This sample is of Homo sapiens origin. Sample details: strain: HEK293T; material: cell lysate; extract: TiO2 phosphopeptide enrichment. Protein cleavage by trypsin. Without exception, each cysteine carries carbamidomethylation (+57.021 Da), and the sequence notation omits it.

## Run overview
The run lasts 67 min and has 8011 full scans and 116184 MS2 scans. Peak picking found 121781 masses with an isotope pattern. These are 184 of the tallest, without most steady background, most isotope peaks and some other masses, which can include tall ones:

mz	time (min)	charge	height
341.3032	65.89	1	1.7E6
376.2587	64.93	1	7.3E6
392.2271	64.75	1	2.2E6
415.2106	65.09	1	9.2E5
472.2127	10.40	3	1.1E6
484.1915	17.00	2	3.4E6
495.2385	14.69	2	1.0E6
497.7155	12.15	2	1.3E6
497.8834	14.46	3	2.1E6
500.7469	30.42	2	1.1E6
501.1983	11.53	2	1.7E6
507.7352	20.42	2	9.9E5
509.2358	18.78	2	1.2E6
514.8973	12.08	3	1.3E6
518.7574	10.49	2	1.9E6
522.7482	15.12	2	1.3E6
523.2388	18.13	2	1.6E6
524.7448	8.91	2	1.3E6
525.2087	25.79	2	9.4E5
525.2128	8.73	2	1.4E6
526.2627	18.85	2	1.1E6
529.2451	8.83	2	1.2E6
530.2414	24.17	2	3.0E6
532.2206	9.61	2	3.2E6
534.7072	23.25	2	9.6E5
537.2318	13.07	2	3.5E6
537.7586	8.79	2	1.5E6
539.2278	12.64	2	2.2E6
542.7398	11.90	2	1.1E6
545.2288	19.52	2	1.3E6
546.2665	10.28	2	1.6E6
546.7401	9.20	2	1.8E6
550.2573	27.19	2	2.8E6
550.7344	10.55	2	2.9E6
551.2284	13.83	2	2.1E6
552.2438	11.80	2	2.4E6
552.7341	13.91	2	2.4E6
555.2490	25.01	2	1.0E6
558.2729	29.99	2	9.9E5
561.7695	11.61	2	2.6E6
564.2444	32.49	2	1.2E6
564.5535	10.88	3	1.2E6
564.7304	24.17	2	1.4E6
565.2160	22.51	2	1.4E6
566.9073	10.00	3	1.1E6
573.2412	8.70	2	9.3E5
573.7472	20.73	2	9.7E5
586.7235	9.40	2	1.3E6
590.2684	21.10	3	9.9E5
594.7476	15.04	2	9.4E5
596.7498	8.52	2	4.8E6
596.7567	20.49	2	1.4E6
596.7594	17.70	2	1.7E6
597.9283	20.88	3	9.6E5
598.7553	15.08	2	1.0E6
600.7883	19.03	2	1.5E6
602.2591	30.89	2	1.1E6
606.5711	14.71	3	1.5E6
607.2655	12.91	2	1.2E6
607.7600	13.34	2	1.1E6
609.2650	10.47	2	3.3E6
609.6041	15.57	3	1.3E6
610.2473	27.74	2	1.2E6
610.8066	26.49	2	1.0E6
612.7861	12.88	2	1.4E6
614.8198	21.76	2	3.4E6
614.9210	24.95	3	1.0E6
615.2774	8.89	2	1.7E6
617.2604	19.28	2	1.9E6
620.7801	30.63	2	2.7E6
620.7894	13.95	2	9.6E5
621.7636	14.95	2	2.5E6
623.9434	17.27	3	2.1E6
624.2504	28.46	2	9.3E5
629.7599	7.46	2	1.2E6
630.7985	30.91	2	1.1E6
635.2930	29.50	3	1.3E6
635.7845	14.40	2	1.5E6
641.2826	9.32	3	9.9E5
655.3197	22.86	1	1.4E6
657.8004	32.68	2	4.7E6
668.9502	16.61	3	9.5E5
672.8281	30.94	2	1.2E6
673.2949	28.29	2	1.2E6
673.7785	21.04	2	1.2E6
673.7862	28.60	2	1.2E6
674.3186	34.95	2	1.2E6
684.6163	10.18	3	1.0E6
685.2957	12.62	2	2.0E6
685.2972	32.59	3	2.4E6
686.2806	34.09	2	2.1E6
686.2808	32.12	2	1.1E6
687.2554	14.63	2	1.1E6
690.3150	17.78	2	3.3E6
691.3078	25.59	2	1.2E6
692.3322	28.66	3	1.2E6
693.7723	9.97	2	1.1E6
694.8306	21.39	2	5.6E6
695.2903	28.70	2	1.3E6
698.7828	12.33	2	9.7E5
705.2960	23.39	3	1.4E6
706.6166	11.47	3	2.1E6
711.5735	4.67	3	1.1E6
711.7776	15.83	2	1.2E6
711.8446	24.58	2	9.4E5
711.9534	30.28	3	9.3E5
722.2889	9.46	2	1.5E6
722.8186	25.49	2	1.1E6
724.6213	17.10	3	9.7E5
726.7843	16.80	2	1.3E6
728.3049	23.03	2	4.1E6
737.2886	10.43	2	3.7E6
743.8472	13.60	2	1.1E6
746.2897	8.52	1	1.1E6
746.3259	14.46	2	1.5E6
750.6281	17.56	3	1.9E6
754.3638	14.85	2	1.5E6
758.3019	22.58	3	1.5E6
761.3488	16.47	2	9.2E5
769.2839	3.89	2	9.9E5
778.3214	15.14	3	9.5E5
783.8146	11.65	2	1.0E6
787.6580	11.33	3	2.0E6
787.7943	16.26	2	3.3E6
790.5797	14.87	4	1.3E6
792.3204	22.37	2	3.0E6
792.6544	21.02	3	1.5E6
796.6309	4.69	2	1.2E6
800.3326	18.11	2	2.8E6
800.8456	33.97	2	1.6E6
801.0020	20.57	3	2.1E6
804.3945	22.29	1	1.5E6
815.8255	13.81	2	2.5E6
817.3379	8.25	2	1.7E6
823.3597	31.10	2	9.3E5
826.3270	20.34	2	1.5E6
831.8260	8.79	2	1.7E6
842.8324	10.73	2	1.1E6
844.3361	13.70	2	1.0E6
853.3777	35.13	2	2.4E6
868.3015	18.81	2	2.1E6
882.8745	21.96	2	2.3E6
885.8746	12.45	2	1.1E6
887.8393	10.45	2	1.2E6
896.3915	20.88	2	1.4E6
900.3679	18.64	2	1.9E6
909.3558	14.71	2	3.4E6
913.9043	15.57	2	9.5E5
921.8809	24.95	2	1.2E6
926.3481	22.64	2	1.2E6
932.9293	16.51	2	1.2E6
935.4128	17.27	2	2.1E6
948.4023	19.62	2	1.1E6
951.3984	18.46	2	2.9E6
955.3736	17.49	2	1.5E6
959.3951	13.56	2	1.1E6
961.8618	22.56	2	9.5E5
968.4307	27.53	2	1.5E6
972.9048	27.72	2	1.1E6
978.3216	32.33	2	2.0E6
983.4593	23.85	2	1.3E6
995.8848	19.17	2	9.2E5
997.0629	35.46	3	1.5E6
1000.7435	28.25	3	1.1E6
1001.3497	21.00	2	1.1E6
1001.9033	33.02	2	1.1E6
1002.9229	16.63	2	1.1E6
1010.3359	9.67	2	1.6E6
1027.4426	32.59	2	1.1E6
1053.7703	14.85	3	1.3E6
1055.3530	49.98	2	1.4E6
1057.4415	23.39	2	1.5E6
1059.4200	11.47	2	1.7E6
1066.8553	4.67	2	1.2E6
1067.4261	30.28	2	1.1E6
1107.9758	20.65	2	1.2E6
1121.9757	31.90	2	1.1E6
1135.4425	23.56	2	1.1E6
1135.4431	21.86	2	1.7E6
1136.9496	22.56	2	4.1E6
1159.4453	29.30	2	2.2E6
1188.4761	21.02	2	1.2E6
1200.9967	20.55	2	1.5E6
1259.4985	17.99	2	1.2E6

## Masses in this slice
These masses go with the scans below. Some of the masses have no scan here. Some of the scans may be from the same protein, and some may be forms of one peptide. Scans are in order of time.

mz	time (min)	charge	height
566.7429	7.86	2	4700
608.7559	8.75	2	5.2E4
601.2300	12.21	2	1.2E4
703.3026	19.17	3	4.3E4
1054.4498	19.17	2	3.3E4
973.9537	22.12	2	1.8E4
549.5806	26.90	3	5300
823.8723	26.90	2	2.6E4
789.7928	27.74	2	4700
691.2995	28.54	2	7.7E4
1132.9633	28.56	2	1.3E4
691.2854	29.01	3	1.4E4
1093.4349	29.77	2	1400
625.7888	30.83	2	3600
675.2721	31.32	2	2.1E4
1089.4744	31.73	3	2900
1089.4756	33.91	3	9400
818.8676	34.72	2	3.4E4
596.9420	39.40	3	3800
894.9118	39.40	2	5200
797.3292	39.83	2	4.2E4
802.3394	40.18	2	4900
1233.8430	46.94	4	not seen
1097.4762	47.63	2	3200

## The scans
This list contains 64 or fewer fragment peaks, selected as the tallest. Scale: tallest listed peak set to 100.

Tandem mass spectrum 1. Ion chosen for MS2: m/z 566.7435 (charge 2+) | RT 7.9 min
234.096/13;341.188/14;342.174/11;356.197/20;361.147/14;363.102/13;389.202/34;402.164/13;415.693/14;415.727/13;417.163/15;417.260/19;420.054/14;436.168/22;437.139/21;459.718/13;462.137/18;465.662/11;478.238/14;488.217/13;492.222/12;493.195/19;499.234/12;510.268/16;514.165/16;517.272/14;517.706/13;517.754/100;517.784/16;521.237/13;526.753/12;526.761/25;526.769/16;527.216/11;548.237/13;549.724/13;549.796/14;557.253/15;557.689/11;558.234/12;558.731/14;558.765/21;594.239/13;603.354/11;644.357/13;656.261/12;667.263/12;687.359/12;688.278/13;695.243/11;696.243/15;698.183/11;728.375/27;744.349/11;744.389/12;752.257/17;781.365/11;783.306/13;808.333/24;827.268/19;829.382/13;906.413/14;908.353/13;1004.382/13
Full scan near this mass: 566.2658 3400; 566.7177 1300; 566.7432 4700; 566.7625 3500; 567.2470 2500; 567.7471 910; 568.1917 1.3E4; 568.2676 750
Proposed peptide: S(ph)RSSQSICK (confidence 0.25); alternatively SRSS(ph)QSICK (confidence 0.15); alternatively SRS(ph)SQSICK (confidence 0.15)
The doubt is over which residue is modified.
From: Potassium voltage-gated channel subfamily KQT member 5 (KCNQ5, Q9NR82), if the peptide is right
Peak assignments (top candidate):
* 517.754 = p-H3PO4++
* 558.234 = p-NH3++
* 558.731 = p-NH3++ isotope
* 695.243 = b6-H2O
* 696.243 = b6-NH3
* 728.375 = b7-H3PO4
* 808.333 = b7-H2O

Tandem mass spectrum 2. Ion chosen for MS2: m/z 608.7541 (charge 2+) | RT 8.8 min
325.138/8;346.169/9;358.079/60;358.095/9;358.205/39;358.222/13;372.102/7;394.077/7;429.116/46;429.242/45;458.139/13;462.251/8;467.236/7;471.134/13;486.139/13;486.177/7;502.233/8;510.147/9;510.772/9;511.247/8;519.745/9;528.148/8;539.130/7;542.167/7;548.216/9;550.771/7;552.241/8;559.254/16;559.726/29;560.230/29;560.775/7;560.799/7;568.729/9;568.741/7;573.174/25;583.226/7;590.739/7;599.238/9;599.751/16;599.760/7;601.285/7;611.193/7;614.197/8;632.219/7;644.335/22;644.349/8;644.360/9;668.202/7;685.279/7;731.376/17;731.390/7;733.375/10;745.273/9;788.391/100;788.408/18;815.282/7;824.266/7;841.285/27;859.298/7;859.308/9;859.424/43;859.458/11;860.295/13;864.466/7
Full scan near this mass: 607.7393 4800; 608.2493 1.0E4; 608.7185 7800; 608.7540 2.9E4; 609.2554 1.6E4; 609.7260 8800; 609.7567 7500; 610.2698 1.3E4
Proposed peptide: GGY(ph)AGSSQAPNK (confidence 0.99)
From: Ubiquitin-associated protein 2 (UBAP2, Q5T6F2)
Peak assignments:
* 358.079 = b3
* 358.205 = y3
* 429.116 = b4
* 429.242 = y4
* 486.139 = b5
* 573.174 = b6
* 599.751 = p-H2O++
* 644.335 = y6
* 731.376 = y7
* 788.391 = y8
* 841.285 = b9-H2O
* 859.298 = b9
* 859.424 = y9

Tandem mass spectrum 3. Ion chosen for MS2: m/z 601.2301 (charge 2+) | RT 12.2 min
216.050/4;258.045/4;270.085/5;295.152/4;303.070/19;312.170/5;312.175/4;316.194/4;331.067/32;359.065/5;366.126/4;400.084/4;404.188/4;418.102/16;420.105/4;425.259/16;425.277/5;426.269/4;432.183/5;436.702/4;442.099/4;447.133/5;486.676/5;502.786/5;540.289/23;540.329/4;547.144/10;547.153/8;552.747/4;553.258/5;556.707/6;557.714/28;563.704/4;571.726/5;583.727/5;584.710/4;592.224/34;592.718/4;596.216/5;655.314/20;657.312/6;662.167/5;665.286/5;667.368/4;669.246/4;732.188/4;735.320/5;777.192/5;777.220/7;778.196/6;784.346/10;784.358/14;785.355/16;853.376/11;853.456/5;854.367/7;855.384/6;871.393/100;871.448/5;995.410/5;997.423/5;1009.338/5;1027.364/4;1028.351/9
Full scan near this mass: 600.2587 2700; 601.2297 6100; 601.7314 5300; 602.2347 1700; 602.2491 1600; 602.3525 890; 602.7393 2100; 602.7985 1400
Proposed peptide: SY(ph)SEDDIHR (confidence 0.99)
From: YTH domain-containing family protein 2 (YTHDF2, Q9Y5A9) (or a close relative)
Peak assignments:
* 295.152 = y2-NH3
* 303.070 = a2
* 312.175 = y2
* 331.067 = b2
* 400.084 = b3-H2O
* 418.102 = b3
* 425.259 = y3
* 447.133 = internal-SEDD
* 540.289 = y4
* 547.144 = b4
* 557.714 = y8++
* 592.224 = p-H2O++
* 592.718 = p-NH3++
* 655.314 = y5
* 662.167 = b5
* 777.192 = b6
* 784.358 = y6
* 853.376 = y7-H2O
* 854.367 = y7-NH3
* 871.393 = y7
* 1009.338 = b8-H2O

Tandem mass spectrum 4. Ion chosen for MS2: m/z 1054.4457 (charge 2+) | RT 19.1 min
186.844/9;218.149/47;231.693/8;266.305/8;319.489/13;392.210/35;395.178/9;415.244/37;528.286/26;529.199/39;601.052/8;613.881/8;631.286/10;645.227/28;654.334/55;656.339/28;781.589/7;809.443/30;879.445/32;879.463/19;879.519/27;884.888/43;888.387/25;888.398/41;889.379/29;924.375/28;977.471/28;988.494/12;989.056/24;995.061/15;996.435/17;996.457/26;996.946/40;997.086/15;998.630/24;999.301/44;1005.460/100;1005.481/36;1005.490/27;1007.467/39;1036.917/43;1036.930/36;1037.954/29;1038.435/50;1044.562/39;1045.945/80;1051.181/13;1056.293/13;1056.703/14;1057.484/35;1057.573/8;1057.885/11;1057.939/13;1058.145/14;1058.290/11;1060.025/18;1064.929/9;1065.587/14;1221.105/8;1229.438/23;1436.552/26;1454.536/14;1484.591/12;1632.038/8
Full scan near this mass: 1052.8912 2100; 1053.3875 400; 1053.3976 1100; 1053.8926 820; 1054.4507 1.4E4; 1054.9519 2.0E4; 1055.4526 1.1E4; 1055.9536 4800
Proposed peptide: FIHQQPQSSS(ph)PVYGSS(ph)AK (confidence 0.30); alternatively FIHQQPQSSS(ph)PVY(ph)GSSAK (confidence 0.15); alternatively FIHQQPQSS(ph)SPVYGSS(ph)AK (confidence 0.15); alternatively FIHQQPQS(ph)SSPVYGSS(ph)AK (confidence 0.10)
The doubt is over which residue is modified.
From: Paxillin (PXN, P49023), if the peptide is right
Peak assignments (top candidate):
* 218.149 = y2
* 529.199 = y5
* 654.334 = b5
* 879.445 = b7
* 888.387 = y8
* 924.375 = y16++
* 1005.460 = p-H3PO4++
* 1045.945 = p-NH3++
* 1229.438 = y11
* 1436.552 = y13-H2O
* 1454.536 = y13

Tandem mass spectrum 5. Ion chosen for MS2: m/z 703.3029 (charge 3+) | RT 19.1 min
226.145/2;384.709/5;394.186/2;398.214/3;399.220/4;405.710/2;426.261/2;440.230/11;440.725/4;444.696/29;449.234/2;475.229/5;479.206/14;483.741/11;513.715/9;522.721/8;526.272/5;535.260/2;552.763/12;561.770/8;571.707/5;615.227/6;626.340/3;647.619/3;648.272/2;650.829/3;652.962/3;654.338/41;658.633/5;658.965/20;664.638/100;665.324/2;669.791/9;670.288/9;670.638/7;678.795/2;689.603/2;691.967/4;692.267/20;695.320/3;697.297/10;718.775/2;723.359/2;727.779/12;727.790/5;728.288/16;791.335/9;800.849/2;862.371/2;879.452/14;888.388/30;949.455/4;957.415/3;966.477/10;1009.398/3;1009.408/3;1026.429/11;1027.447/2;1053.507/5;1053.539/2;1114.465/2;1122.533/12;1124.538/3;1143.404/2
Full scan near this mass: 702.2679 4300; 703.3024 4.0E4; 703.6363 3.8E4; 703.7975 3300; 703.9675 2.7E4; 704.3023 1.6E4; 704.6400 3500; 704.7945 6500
Proposed peptide: FIHQQPQSSS(ph)PVY(ph)GSSAK (confidence 0.98)
From: Paxillin (PXN, P49023)
Peak assignments:
* 398.214 = b3
* 440.230 = b7++
* 444.696 = y8++
* 449.234 = y5
* 475.229 = b8-NH3++
* 479.206 = y9-H3PO4++
* 483.741 = b8++
* 522.721 = y10-H3PO4++
* 526.272 = b4
* 561.770 = b10-H3PO4++
* 571.707 = y10++
* 615.227 = y11++
* 626.340 = a5
* 654.338 = b5
* 670.638 = p-H3PO4+++
* 678.795 = y13-H3PO4++
* 692.267 = y6
* 697.297 = p-H2O+++
* 718.775 = y13-H2O++
* 727.779 = y13++
* 791.335 = y7
* 879.452 = b7
* 888.388 = y8
* 949.455 = b8-NH3
* 957.415 = y9-H3PO4
* 966.477 = b8
* 1053.507 = b9
* 1122.533 = b10-H3PO4

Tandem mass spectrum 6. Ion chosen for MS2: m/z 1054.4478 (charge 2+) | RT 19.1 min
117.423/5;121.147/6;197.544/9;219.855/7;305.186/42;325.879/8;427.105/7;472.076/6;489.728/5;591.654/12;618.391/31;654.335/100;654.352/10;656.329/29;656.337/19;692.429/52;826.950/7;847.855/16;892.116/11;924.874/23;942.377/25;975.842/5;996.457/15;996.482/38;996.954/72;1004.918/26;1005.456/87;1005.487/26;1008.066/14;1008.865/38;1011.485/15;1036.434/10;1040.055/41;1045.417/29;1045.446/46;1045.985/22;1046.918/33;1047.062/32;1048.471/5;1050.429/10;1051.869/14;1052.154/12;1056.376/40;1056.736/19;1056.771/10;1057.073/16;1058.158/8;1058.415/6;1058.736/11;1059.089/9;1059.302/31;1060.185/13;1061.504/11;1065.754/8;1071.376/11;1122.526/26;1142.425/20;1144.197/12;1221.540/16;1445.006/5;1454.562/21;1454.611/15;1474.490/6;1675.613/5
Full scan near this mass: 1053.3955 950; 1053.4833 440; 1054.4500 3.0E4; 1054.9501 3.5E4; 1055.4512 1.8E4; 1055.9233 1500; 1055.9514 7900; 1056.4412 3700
Proposed peptide: FIHQQPQSSSPVY(ph)GS(ph)SAK (confidence 0.25); alternatively FIHQQPQSSS(ph)PVY(ph)GSSAK (confidence 0.10); alternatively FIHQQPQSSS(ph)PVYGS(ph)SAK (confidence 0.05)
The doubt is over which residue is modified.
From: Paxillin (PXN, P49023), if the peptide is right
Peak assignments (top candidate):
* 305.186 = y3
* 654.335 = b5
* 1005.456 = p-H3PO4++
* 1045.446 = p-H2O++
* 1122.526 = b10-H2O
* 1142.425 = y10
* 1454.562 = y13

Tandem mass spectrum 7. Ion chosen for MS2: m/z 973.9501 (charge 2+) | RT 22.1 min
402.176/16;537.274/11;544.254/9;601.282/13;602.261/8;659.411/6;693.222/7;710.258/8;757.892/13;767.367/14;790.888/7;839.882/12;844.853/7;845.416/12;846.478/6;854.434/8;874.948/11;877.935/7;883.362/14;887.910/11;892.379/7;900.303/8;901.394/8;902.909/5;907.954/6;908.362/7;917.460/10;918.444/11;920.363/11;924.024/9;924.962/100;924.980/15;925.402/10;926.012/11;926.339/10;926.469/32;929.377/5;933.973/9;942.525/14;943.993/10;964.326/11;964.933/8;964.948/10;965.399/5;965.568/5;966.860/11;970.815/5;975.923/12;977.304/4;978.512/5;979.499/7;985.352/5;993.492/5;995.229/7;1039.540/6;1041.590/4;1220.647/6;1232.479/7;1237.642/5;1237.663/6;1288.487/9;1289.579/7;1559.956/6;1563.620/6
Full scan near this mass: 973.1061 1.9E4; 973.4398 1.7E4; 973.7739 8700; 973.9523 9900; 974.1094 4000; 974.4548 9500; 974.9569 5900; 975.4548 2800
Proposed peptide: AAQGSQS(ph)PTGHEGGTIQLK (confidence 0.45); alternatively AAQGS(ph)QSPTGHEGGTIQLK (confidence 0.15)
The doubt is over which residue is modified.
From: Trophinin (TRO, Q12816), if the peptide is right
Peak assignments (top candidate):
* 659.411 = y6
* 693.222 = b7-NH3
* 710.258 = b7
* 892.379 = b18-NH3++
* 902.909 = y17++
* 908.362 = b9
* 924.962 = p-H3PO4++
* 964.948 = p-H2O++
* 1039.540 = y10
* 1220.647 = y12-NH3
* 1237.663 = y12
* 1288.487 = b13

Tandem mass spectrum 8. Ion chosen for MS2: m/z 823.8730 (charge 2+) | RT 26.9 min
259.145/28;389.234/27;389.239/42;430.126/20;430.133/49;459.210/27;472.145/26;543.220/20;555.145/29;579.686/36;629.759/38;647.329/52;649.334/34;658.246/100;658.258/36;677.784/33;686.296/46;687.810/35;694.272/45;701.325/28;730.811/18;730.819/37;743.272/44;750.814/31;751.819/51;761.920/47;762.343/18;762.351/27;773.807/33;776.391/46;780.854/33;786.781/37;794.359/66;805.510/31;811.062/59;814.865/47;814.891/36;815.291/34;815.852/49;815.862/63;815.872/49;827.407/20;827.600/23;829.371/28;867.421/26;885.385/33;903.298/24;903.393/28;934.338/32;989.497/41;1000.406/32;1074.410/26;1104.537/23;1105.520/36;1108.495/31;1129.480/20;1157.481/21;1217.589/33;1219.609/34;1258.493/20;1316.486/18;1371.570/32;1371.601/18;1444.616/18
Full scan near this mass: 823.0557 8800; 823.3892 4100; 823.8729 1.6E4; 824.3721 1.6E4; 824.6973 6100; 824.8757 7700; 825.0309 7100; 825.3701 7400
Proposed peptide: SVY(ph)IDARDEELEK (confidence 0.99)
From: Zinc finger CCCH domain-containing protein 15 (ZC3H15, Q8WU90)
Peak assignments:
* 389.239 = y3
* 430.133 = b3
* 472.145 = internal-Y(ph)ID
* 543.220 = b4
* 629.759 = b10++
* 647.329 = y5
* 658.246 = b5
* 677.784 = b11-NH3++
* 686.296 = b11++
* 730.819 = y11++
* 750.814 = b12++
* 762.351 = y6
* 814.865 = p-H2O++
* 885.385 = b7
* 989.497 = y8
* 1000.406 = b8
* 1217.589 = y10
* 1258.493 = b10
* 1371.570 = b11

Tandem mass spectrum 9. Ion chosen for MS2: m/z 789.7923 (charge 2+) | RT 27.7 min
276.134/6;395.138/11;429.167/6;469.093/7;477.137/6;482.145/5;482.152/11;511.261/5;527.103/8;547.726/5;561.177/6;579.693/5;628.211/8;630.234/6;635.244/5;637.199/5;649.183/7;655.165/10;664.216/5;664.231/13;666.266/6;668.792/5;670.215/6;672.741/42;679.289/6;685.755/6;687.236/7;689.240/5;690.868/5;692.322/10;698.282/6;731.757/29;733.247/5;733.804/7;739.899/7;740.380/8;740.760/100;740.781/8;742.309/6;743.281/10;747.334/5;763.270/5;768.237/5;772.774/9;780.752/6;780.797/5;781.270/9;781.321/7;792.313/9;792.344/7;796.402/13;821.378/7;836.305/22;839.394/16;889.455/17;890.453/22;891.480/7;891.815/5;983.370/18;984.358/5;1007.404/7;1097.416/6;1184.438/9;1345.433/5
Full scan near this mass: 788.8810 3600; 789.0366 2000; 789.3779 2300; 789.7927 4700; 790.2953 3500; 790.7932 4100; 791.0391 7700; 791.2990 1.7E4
Proposed peptide: SFCSNFCY(ph)QASK (confidence 0.95)
From: Putative RNA polymerase II subunit B1 CTD phosphatase RPAP2 (RPAP2, Q8IXW5)
Peak assignments:
* 395.138 = b3
* 664.231 = y10-NH3++
* 672.741 = y10++
* 743.281 = b6
* 780.797 = p-H2O++
* 781.270 = p-NH3++
* 836.305 = y6
* 983.370 = y7
* 1097.416 = y8
* 1184.438 = y9
* 1345.433 = b10

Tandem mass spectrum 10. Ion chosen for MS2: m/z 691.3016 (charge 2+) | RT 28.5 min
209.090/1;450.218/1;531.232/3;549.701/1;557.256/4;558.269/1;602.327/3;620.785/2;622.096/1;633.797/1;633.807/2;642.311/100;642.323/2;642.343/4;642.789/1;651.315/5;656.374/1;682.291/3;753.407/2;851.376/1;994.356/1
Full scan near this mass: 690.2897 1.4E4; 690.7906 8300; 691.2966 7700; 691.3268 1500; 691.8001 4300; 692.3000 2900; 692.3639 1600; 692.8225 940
Proposed peptide: AVLS(ph)ERDLY(ph)R (confidence 0.90)
From: A-kinase anchor protein 8-like (AKAP8L, Q9ULX6)
Peak assignments:
* 531.232 = y3
* 549.701 = y7++
* 557.256 = y8-H3PO4++
* 642.311 = p-H3PO4++
* 682.291 = p-H2O++
* 851.376 = b7

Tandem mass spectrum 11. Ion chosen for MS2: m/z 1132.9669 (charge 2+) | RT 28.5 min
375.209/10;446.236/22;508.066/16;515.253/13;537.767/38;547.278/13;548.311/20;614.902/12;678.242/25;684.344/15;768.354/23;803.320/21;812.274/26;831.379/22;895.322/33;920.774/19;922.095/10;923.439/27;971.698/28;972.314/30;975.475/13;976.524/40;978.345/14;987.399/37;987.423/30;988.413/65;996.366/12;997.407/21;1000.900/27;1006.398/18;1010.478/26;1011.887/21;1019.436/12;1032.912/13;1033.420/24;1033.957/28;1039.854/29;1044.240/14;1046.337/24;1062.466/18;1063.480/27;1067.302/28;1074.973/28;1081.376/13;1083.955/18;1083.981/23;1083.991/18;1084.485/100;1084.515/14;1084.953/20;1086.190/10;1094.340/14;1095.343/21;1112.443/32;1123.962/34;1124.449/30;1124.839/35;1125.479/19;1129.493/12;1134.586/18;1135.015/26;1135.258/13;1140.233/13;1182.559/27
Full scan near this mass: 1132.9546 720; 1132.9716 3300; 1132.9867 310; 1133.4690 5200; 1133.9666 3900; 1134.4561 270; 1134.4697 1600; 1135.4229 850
Proposed peptide: S(ph)LGGESSGGTT(ph)PVGSFHTEAAR (confidence 0.20); alternatively SLGGES(ph)SGGTT(ph)PVGSFHTEAAR (confidence 0.10); alternatively S(ph)LGGESSGGT(ph)TPVGSFHTEAAR (confidence 0.10); alternatively S(ph)LGGES(ph)SGGTTPVGSFHTEAAR (confidence 0.10)
The doubt is over which residue is modified.
From: Rho guanine nucleotide exchange factor 11 (ARHGEF11, O15085), if the peptide is right
Peak assignments (top candidate):
* 446.236 = y4
* 547.278 = y5
* 684.344 = y6
* 812.274 = b9
* 895.322 = b10-H2O
* 975.475 = y9
* 996.366 = b11-H3PO4
* 1083.981 = p-H3PO4++
* 1094.340 = b11
* 1123.962 = p-H2O++
* 1124.449 = p-NH3++

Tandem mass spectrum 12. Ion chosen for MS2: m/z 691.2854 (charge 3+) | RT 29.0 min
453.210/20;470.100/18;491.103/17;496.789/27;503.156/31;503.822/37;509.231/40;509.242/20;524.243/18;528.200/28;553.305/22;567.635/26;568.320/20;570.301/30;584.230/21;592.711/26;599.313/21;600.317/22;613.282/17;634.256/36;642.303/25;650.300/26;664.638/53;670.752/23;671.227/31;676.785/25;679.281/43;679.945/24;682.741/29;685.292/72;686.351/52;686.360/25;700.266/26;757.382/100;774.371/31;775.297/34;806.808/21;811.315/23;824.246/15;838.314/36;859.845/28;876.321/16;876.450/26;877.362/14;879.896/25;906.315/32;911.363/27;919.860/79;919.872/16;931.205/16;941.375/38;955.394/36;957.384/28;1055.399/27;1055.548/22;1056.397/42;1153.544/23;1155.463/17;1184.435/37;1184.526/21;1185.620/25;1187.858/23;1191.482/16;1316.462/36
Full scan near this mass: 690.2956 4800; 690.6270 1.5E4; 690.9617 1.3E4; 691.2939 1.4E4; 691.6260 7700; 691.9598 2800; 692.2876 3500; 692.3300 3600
Proposed peptide: YRTFY(ph)EDEMASHLDSK (confidence 0.85)
From: A-kinase anchor protein 8-like (AKAP8L, Q9ULX6)
Peak assignments:
* 453.210 = internal-SHLD
* 509.242 = y9++
* 528.200 = b7++
* 592.711 = b8++
* 599.313 = y5
* 685.292 = p-H2O+++
* 686.351 = y6
* 757.382 = y7
* 811.315 = b5
* 919.860 = b14++
* 1055.399 = b7
* 1184.435 = b8

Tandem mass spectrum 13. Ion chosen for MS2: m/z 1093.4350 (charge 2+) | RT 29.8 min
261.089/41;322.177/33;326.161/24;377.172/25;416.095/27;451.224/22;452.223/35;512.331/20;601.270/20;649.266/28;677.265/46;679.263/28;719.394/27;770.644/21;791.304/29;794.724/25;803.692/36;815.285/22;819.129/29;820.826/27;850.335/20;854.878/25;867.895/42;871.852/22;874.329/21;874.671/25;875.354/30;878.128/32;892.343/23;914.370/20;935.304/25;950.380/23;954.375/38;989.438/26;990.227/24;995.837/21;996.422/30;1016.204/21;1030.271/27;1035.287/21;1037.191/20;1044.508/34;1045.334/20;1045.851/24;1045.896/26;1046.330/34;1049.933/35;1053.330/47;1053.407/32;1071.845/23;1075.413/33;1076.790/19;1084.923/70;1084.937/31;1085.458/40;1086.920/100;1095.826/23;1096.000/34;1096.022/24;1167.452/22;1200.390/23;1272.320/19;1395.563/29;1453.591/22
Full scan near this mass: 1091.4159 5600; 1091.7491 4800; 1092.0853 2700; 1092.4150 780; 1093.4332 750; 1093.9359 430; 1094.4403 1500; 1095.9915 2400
Proposed peptide: EMVEGMGGTQSEQY(ph)QEFR (confidence 0.85)
From: Phosphatidylinositol 3-kinase catalytic subunit type 3 (PIK3C3, Q8NEB9)
Peak assignments:
* 261.089 = b2
* 451.224 = y3
* 649.266 = a6
* 677.265 = b6
* 791.304 = b8
* 820.826 = y13++
* 874.329 = b9-H2O
* 892.343 = b9
* 950.380 = y6
* 954.375 = y16-H2O++
* 1084.923 = p-NH3++
* 1395.563 = y10

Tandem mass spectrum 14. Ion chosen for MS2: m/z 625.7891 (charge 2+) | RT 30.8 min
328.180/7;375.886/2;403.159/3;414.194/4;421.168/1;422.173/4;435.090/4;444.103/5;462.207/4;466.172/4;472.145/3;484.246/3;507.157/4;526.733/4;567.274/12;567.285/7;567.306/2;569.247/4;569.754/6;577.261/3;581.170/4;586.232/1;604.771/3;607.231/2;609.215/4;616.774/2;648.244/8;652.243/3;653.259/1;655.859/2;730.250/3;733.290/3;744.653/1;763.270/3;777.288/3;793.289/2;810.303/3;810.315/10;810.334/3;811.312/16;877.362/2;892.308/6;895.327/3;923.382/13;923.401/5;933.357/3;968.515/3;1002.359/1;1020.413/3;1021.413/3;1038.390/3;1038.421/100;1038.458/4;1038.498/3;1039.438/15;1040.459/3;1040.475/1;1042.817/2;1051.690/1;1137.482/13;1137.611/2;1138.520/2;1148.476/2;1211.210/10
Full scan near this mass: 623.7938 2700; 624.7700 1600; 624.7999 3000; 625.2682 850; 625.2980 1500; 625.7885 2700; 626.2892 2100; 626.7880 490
Proposed peptide: LVDLY(ph)YQEK (confidence 0.95)
From: Superkiller complex protein 3 (SKIC3, Q6PGP7)
Peak assignments:
* 328.180 = b3
* 403.159 = internal-YQE-H2O
* 421.168 = internal-YQE
* 462.207 = y6++
* 472.145 = internal-DLY(ph)
* 567.274 = y4
* 569.247 = y8++
* 616.774 = p-H2O++
* 648.244 = internal-LY(ph)YQ
* 793.289 = y5-NH3
* 810.303 = y5
* 923.382 = y6
* 1020.413 = y7-H2O
* 1021.413 = y7-H2O isotope
* 1038.421 = y7
* 1137.482 = y8

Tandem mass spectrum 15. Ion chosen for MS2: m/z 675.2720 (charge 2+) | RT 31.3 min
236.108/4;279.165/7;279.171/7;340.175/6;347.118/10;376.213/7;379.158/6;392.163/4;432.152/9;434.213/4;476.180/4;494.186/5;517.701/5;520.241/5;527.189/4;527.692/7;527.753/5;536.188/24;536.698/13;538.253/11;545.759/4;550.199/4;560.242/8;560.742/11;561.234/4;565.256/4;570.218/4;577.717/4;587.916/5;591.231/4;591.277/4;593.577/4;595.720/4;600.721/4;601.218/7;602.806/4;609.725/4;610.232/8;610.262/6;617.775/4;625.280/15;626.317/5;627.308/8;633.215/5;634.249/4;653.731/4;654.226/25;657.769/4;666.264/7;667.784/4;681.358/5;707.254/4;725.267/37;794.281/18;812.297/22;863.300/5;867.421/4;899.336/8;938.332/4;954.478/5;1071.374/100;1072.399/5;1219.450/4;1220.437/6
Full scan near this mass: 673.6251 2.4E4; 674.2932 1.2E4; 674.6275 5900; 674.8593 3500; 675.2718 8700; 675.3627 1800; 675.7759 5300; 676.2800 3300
Proposed peptide: RNS(ph)SEASSGDFL (confidence 0.75); alternatively RNSS(ph)EASSGDFL (confidence 0.25)
The doubt is over which residue is modified.
From: Jupiter microtubule associated homolog 1 (JPT1, Q9UK76)
Peak assignments (top candidate):
* 279.171 = y2
* 340.175 = b3-H3PO4
* 347.118 = internal-SSGD
* 520.241 = y5-H2O
* 527.189 = b10-H2O++
* 536.188 = b10++
* 538.253 = y5
* 560.742 = b11-H3PO4++
* 600.721 = b11-H2O++
* 601.218 = b11-NH3++
* 609.725 = b11++
* 625.280 = y6
* 654.226 = b5
* 666.264 = p-H2O++
* 707.254 = b6-H2O
* 725.267 = b6
* 794.281 = b7-H2O
* 812.297 = b7
* 899.336 = b8
* 938.332 = b9-H2O
* 1071.374 = b10

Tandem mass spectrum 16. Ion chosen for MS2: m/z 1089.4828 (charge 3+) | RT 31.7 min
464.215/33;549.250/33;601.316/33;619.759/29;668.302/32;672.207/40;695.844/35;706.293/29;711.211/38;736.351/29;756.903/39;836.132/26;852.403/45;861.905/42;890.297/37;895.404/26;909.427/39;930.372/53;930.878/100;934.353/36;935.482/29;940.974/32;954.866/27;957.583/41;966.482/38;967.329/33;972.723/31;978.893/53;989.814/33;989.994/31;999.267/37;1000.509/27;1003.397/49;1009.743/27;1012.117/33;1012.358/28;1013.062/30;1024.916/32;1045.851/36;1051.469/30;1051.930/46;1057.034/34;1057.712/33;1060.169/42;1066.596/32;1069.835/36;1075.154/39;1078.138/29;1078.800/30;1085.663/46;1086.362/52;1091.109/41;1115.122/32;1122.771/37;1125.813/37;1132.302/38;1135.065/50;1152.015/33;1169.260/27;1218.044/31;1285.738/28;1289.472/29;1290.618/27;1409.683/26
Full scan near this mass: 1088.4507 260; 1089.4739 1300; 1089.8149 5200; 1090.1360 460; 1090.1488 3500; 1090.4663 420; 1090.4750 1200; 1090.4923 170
Proposed peptide: RNSVDTATSSSLSTPSEPLS(ph)PTSS(ph)LGEERN (confidence 0.15); alternatively RNSVDTATSSSLSTPSEPLS(ph)PTS(ph)SLGEERN (confidence 0.15); alternatively RNSVDTATSSSLSTPSEPLSPTS(ph)S(ph)LGEERN (confidence 0.05)
The doubt is over which residue is modified.
From: Glycogen [starch] synthase, muscle (GYS1, P13807), if the peptide is right
Peak assignments (top candidate):
* 619.759 = y11-H3PO4++
* 852.403 = b17-NH3++
* 909.427 = b18++
* 930.372 = y16++
* 930.878 = y16++ isotope

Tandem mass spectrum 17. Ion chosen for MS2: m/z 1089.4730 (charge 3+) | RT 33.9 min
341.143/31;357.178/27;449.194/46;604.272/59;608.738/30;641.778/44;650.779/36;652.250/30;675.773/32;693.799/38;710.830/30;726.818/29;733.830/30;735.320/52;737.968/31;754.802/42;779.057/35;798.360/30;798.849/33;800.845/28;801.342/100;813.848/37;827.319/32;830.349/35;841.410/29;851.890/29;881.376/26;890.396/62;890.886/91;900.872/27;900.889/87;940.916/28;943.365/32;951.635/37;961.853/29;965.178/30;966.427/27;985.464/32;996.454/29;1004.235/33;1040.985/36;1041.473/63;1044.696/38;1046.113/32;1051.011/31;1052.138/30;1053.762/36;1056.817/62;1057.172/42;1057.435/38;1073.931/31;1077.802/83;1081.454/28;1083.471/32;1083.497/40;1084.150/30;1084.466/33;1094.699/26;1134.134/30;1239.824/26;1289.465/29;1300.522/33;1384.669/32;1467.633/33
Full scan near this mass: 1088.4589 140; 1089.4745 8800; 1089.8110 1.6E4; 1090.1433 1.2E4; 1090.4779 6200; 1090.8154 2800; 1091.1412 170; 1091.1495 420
Proposed peptide: no confident match

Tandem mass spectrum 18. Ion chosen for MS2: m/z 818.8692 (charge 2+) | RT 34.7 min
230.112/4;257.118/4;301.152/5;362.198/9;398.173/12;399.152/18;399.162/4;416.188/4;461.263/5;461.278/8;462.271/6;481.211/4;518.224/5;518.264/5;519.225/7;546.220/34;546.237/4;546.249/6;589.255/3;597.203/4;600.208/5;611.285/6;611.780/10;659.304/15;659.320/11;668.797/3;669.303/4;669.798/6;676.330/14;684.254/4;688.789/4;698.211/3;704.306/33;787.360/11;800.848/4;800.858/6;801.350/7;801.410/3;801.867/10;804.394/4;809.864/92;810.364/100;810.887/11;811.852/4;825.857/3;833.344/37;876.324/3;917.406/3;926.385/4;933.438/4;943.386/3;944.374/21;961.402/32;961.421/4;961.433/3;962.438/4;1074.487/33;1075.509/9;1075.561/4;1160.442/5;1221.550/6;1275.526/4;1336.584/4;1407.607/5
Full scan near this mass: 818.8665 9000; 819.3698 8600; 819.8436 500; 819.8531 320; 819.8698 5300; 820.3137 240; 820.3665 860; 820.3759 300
Proposed peptide: QTADFLQEY(ph)VTNK (confidence 0.99)
From: A-kinase anchor protein 8-like (AKAP8L, Q9ULX6)
Peak assignments:
* 230.112 = b2
* 301.152 = b3
* 362.198 = y3
* 398.173 = b4-H2O
* 399.152 = b4-NH3
* 461.278 = y4
* 481.211 = y7++
* 518.264 = internal-FLQE
* 546.220 = b5-NH3
* 600.208 = internal-QEY(ph)V
* 611.285 = y9++
* 659.304 = b6-NH3
* 668.797 = y10++
* 669.303 = y10++ isotope
* 676.330 = b6
* 704.306 = y5
* 787.360 = b7-NH3
* 804.394 = b7
* 809.864 = p-H2O++
* 810.364 = p-NH3++
* 833.344 = y6
* 933.438 = b8
* 943.386 = y7-H2O
* 944.374 = y7-NH3
* 961.402 = y7
* 1074.487 = y8
* 1221.550 = y9
* 1275.526 = b10
* 1336.584 = y10
* 1407.607 = y11

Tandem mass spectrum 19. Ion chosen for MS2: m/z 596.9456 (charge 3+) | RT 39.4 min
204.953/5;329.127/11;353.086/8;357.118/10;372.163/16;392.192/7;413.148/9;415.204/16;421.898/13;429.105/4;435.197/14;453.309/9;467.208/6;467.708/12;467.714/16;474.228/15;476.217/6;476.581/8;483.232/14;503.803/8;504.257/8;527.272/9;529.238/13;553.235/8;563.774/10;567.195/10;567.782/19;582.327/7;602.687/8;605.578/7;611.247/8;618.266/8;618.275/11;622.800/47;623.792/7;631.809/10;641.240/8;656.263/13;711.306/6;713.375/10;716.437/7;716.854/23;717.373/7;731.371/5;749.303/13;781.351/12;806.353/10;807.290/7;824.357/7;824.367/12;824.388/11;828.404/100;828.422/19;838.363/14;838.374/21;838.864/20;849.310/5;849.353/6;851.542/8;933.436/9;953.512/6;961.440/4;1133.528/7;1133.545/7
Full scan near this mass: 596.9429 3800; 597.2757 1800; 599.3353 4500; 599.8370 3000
Proposed peptide: LY(ph)GLEPAHPLLY(ph)SR (confidence 0.98)
From: Probable fibrosin-1 (FBRS, Q9HAH7)
Peak assignments:
* 329.127 = a2
* 357.118 = b2
* 435.197 = internal-EPAH
* 474.228 = y7-H2O++
* 483.232 = y7++
* 618.266 = y4
* 622.800 = y10-H2O++
* 631.809 = y10++
* 656.263 = b5
* 716.854 = y12++
* 806.353 = b7-H2O
* 824.357 = b7
* 828.404 = y6
* 838.363 = y13++
* 838.864 = y13++ isotope
* 1133.545 = y9

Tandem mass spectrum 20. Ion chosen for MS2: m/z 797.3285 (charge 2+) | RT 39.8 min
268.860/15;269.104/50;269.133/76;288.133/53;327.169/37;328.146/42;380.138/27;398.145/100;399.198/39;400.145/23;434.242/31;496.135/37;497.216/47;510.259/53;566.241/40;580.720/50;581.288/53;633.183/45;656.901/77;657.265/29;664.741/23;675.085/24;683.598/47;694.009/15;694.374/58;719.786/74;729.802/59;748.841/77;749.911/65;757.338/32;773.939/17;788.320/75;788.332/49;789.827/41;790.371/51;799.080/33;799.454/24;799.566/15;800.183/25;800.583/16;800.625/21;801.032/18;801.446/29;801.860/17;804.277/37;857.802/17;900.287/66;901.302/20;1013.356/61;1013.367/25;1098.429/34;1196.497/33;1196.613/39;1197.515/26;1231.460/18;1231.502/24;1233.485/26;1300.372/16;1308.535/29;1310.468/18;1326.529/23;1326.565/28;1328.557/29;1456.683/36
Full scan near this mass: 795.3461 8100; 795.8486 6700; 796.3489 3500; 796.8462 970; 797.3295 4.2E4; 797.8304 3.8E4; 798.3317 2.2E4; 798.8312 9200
Proposed peptide: HMEVCY(ph)IFASEK (confidence 0.99)
From: Gem-associated protein 4 (GEMIN4, P57678)
Peak assignments:
* 269.104 = b2
* 380.138 = b3-H2O
* 398.145 = b3
* 497.216 = b4
* 580.720 = b8++
* 581.288 = y5
* 694.374 = y6
* 719.786 = y11-H2O++
* 788.320 = p-H2O++
* 900.287 = b6
* 1013.367 = b7
* 1196.497 = y9
* 1231.460 = b9
* 1308.535 = y10-NH3

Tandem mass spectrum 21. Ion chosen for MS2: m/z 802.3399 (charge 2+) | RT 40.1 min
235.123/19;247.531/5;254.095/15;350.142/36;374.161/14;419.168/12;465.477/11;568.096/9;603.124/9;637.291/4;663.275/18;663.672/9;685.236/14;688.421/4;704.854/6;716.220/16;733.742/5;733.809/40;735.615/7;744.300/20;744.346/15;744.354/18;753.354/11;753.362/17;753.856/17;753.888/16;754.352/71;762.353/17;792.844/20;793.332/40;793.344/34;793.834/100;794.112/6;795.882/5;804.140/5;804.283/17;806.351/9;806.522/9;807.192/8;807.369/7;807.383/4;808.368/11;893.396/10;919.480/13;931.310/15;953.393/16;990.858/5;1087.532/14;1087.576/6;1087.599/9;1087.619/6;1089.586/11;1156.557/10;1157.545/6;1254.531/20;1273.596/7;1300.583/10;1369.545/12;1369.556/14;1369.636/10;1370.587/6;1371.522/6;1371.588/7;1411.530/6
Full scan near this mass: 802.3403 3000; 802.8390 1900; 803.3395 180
Proposed peptide: HPDS(ph)PALLY(ph)QFR (confidence 0.99)
From: Actin-related protein 8 (ACTR8, Q9H981)
Peak assignments:
* 350.142 = b3
* 419.168 = b4-H3PO4
* 685.236 = b6
* 733.809 = y11++
* 753.354 = p-H3PO4++
* 753.856 = p-H3PO4++ isotope
* 793.332 = p-H2O++
* 793.834 = p-NH3++
* 806.351 = y5
* 893.396 = b8-H2O
* 1087.532 = y8
* 1156.557 = y9-H3PO4
* 1254.531 = y9
* 1369.556 = y10
* 1411.530 = b11-H2O

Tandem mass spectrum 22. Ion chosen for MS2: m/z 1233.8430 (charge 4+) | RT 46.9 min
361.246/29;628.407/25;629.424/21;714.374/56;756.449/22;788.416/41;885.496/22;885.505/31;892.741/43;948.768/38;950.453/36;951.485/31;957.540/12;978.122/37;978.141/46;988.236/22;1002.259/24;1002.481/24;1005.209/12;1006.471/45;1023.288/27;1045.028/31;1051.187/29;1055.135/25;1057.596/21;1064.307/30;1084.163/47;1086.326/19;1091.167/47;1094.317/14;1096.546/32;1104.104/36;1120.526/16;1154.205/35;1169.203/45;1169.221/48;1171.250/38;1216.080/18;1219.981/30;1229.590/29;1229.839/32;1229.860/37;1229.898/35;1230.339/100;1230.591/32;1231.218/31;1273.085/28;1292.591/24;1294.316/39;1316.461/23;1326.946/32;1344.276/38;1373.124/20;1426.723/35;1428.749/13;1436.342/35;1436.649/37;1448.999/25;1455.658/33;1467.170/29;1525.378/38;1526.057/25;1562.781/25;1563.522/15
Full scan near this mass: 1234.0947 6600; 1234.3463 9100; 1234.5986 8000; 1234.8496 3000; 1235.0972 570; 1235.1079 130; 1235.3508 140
Proposed peptide: no confident match

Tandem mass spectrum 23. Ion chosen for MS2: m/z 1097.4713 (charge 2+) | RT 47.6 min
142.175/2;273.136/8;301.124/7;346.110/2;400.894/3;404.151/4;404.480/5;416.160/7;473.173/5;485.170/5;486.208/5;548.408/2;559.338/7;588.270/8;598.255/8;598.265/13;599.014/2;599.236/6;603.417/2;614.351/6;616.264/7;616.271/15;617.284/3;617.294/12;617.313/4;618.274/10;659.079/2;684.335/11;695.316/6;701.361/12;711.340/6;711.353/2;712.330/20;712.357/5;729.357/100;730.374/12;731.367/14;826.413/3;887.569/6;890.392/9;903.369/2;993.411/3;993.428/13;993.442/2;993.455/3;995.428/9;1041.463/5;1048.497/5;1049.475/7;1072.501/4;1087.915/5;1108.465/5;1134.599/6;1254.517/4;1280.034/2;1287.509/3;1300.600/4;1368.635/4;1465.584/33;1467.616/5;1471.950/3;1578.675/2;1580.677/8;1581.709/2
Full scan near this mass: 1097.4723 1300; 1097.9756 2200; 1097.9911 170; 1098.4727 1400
Proposed peptide: NWDSLIPDEMPDS(ph)PIQEK (confidence 0.90)
From: Pericentrin (PCNT, O95613)
Peak assignments:
* 273.136 = a2
* 416.160 = b3
* 473.173 = internal-PDEM
* 598.265 = b5-H2O
* 614.351 = y5
* 616.271 = b5
* 701.361 = a6
* 711.340 = b6-H2O
* 712.330 = b6-NH3
* 729.357 = b6
* 826.413 = b7
* 993.428 = y8
* 1048.497 = p-H3PO4++
* 1465.584 = y12
* 1578.675 = y13

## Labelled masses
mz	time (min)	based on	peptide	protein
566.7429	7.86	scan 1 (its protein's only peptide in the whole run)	S(ph)RSSQSICK (only a guess)	KCNQ5, if the peptide is right (rests on one peptide)
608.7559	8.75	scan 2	GGY(ph)AGSSQAPNK	UBAP2
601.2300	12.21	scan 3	SY(ph)SEDDIHR	YTHDF2 (or a close relative)
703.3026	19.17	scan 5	FIHQQPQSSS(ph)PVY(ph)GSSAK	PXN
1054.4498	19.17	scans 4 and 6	FIHQQPQSSS(ph)PVYGSS(ph)AK (only a guess)	PXN, if the peptide is right
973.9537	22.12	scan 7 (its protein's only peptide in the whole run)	AAQGSQS(ph)PTGHEGGTIQLK (only a guess)	TRO, if the peptide is right (rests on one peptide)
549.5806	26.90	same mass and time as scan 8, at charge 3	SVY(ph)IDARDEELEK	ZC3H15
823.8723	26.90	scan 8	SVY(ph)IDARDEELEK	ZC3H15
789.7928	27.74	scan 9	SFCSNFCY(ph)QASK	RPAP2
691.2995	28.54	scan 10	AVLS(ph)ERDLY(ph)R	AKAP8L
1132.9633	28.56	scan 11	S(ph)LGGESSGGTT(ph)PVGSFHTEAAR (only a guess)	ARHGEF11, if the peptide is right
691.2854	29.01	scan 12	YRTFY(ph)EDEMASHLDSK	AKAP8L
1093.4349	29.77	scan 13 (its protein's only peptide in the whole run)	EMVEGMGGTQSEQY(ph)QEFR	PIK3C3 (rests on one peptide)
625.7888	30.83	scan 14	LVDLY(ph)YQEK	SKIC3
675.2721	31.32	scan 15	RNS(ph)SEASSGDFL (site uncertain)	JPT1
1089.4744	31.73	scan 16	RNSVDTATSSSLSTPSEPLS(ph)PTSS(ph)LGEERN (only a guess)	GYS1, if the peptide is right
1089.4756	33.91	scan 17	no label	-
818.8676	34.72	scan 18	QTADFLQEY(ph)VTNK	AKAP8L
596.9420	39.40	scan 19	LY(ph)GLEPAHPLLY(ph)SR	FBRS
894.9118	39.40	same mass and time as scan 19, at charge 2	LY(ph)GLEPAHPLLY(ph)SR	FBRS
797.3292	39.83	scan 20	HMEVCY(ph)IFASEK	GEMIN4
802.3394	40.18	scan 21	HPDS(ph)PALLY(ph)QFR	ACTR8
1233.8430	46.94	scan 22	no label	-
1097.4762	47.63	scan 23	NWDSLIPDEMPDS(ph)PIQEK	PCNT

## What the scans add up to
- Scans 10, 12 and 18: 3 peptides of A-kinase anchor protein 8-like (AKAP8L, Q9ULX6). These scans cover residues 132-141, 396-411 and 427-439 of its 646 residues.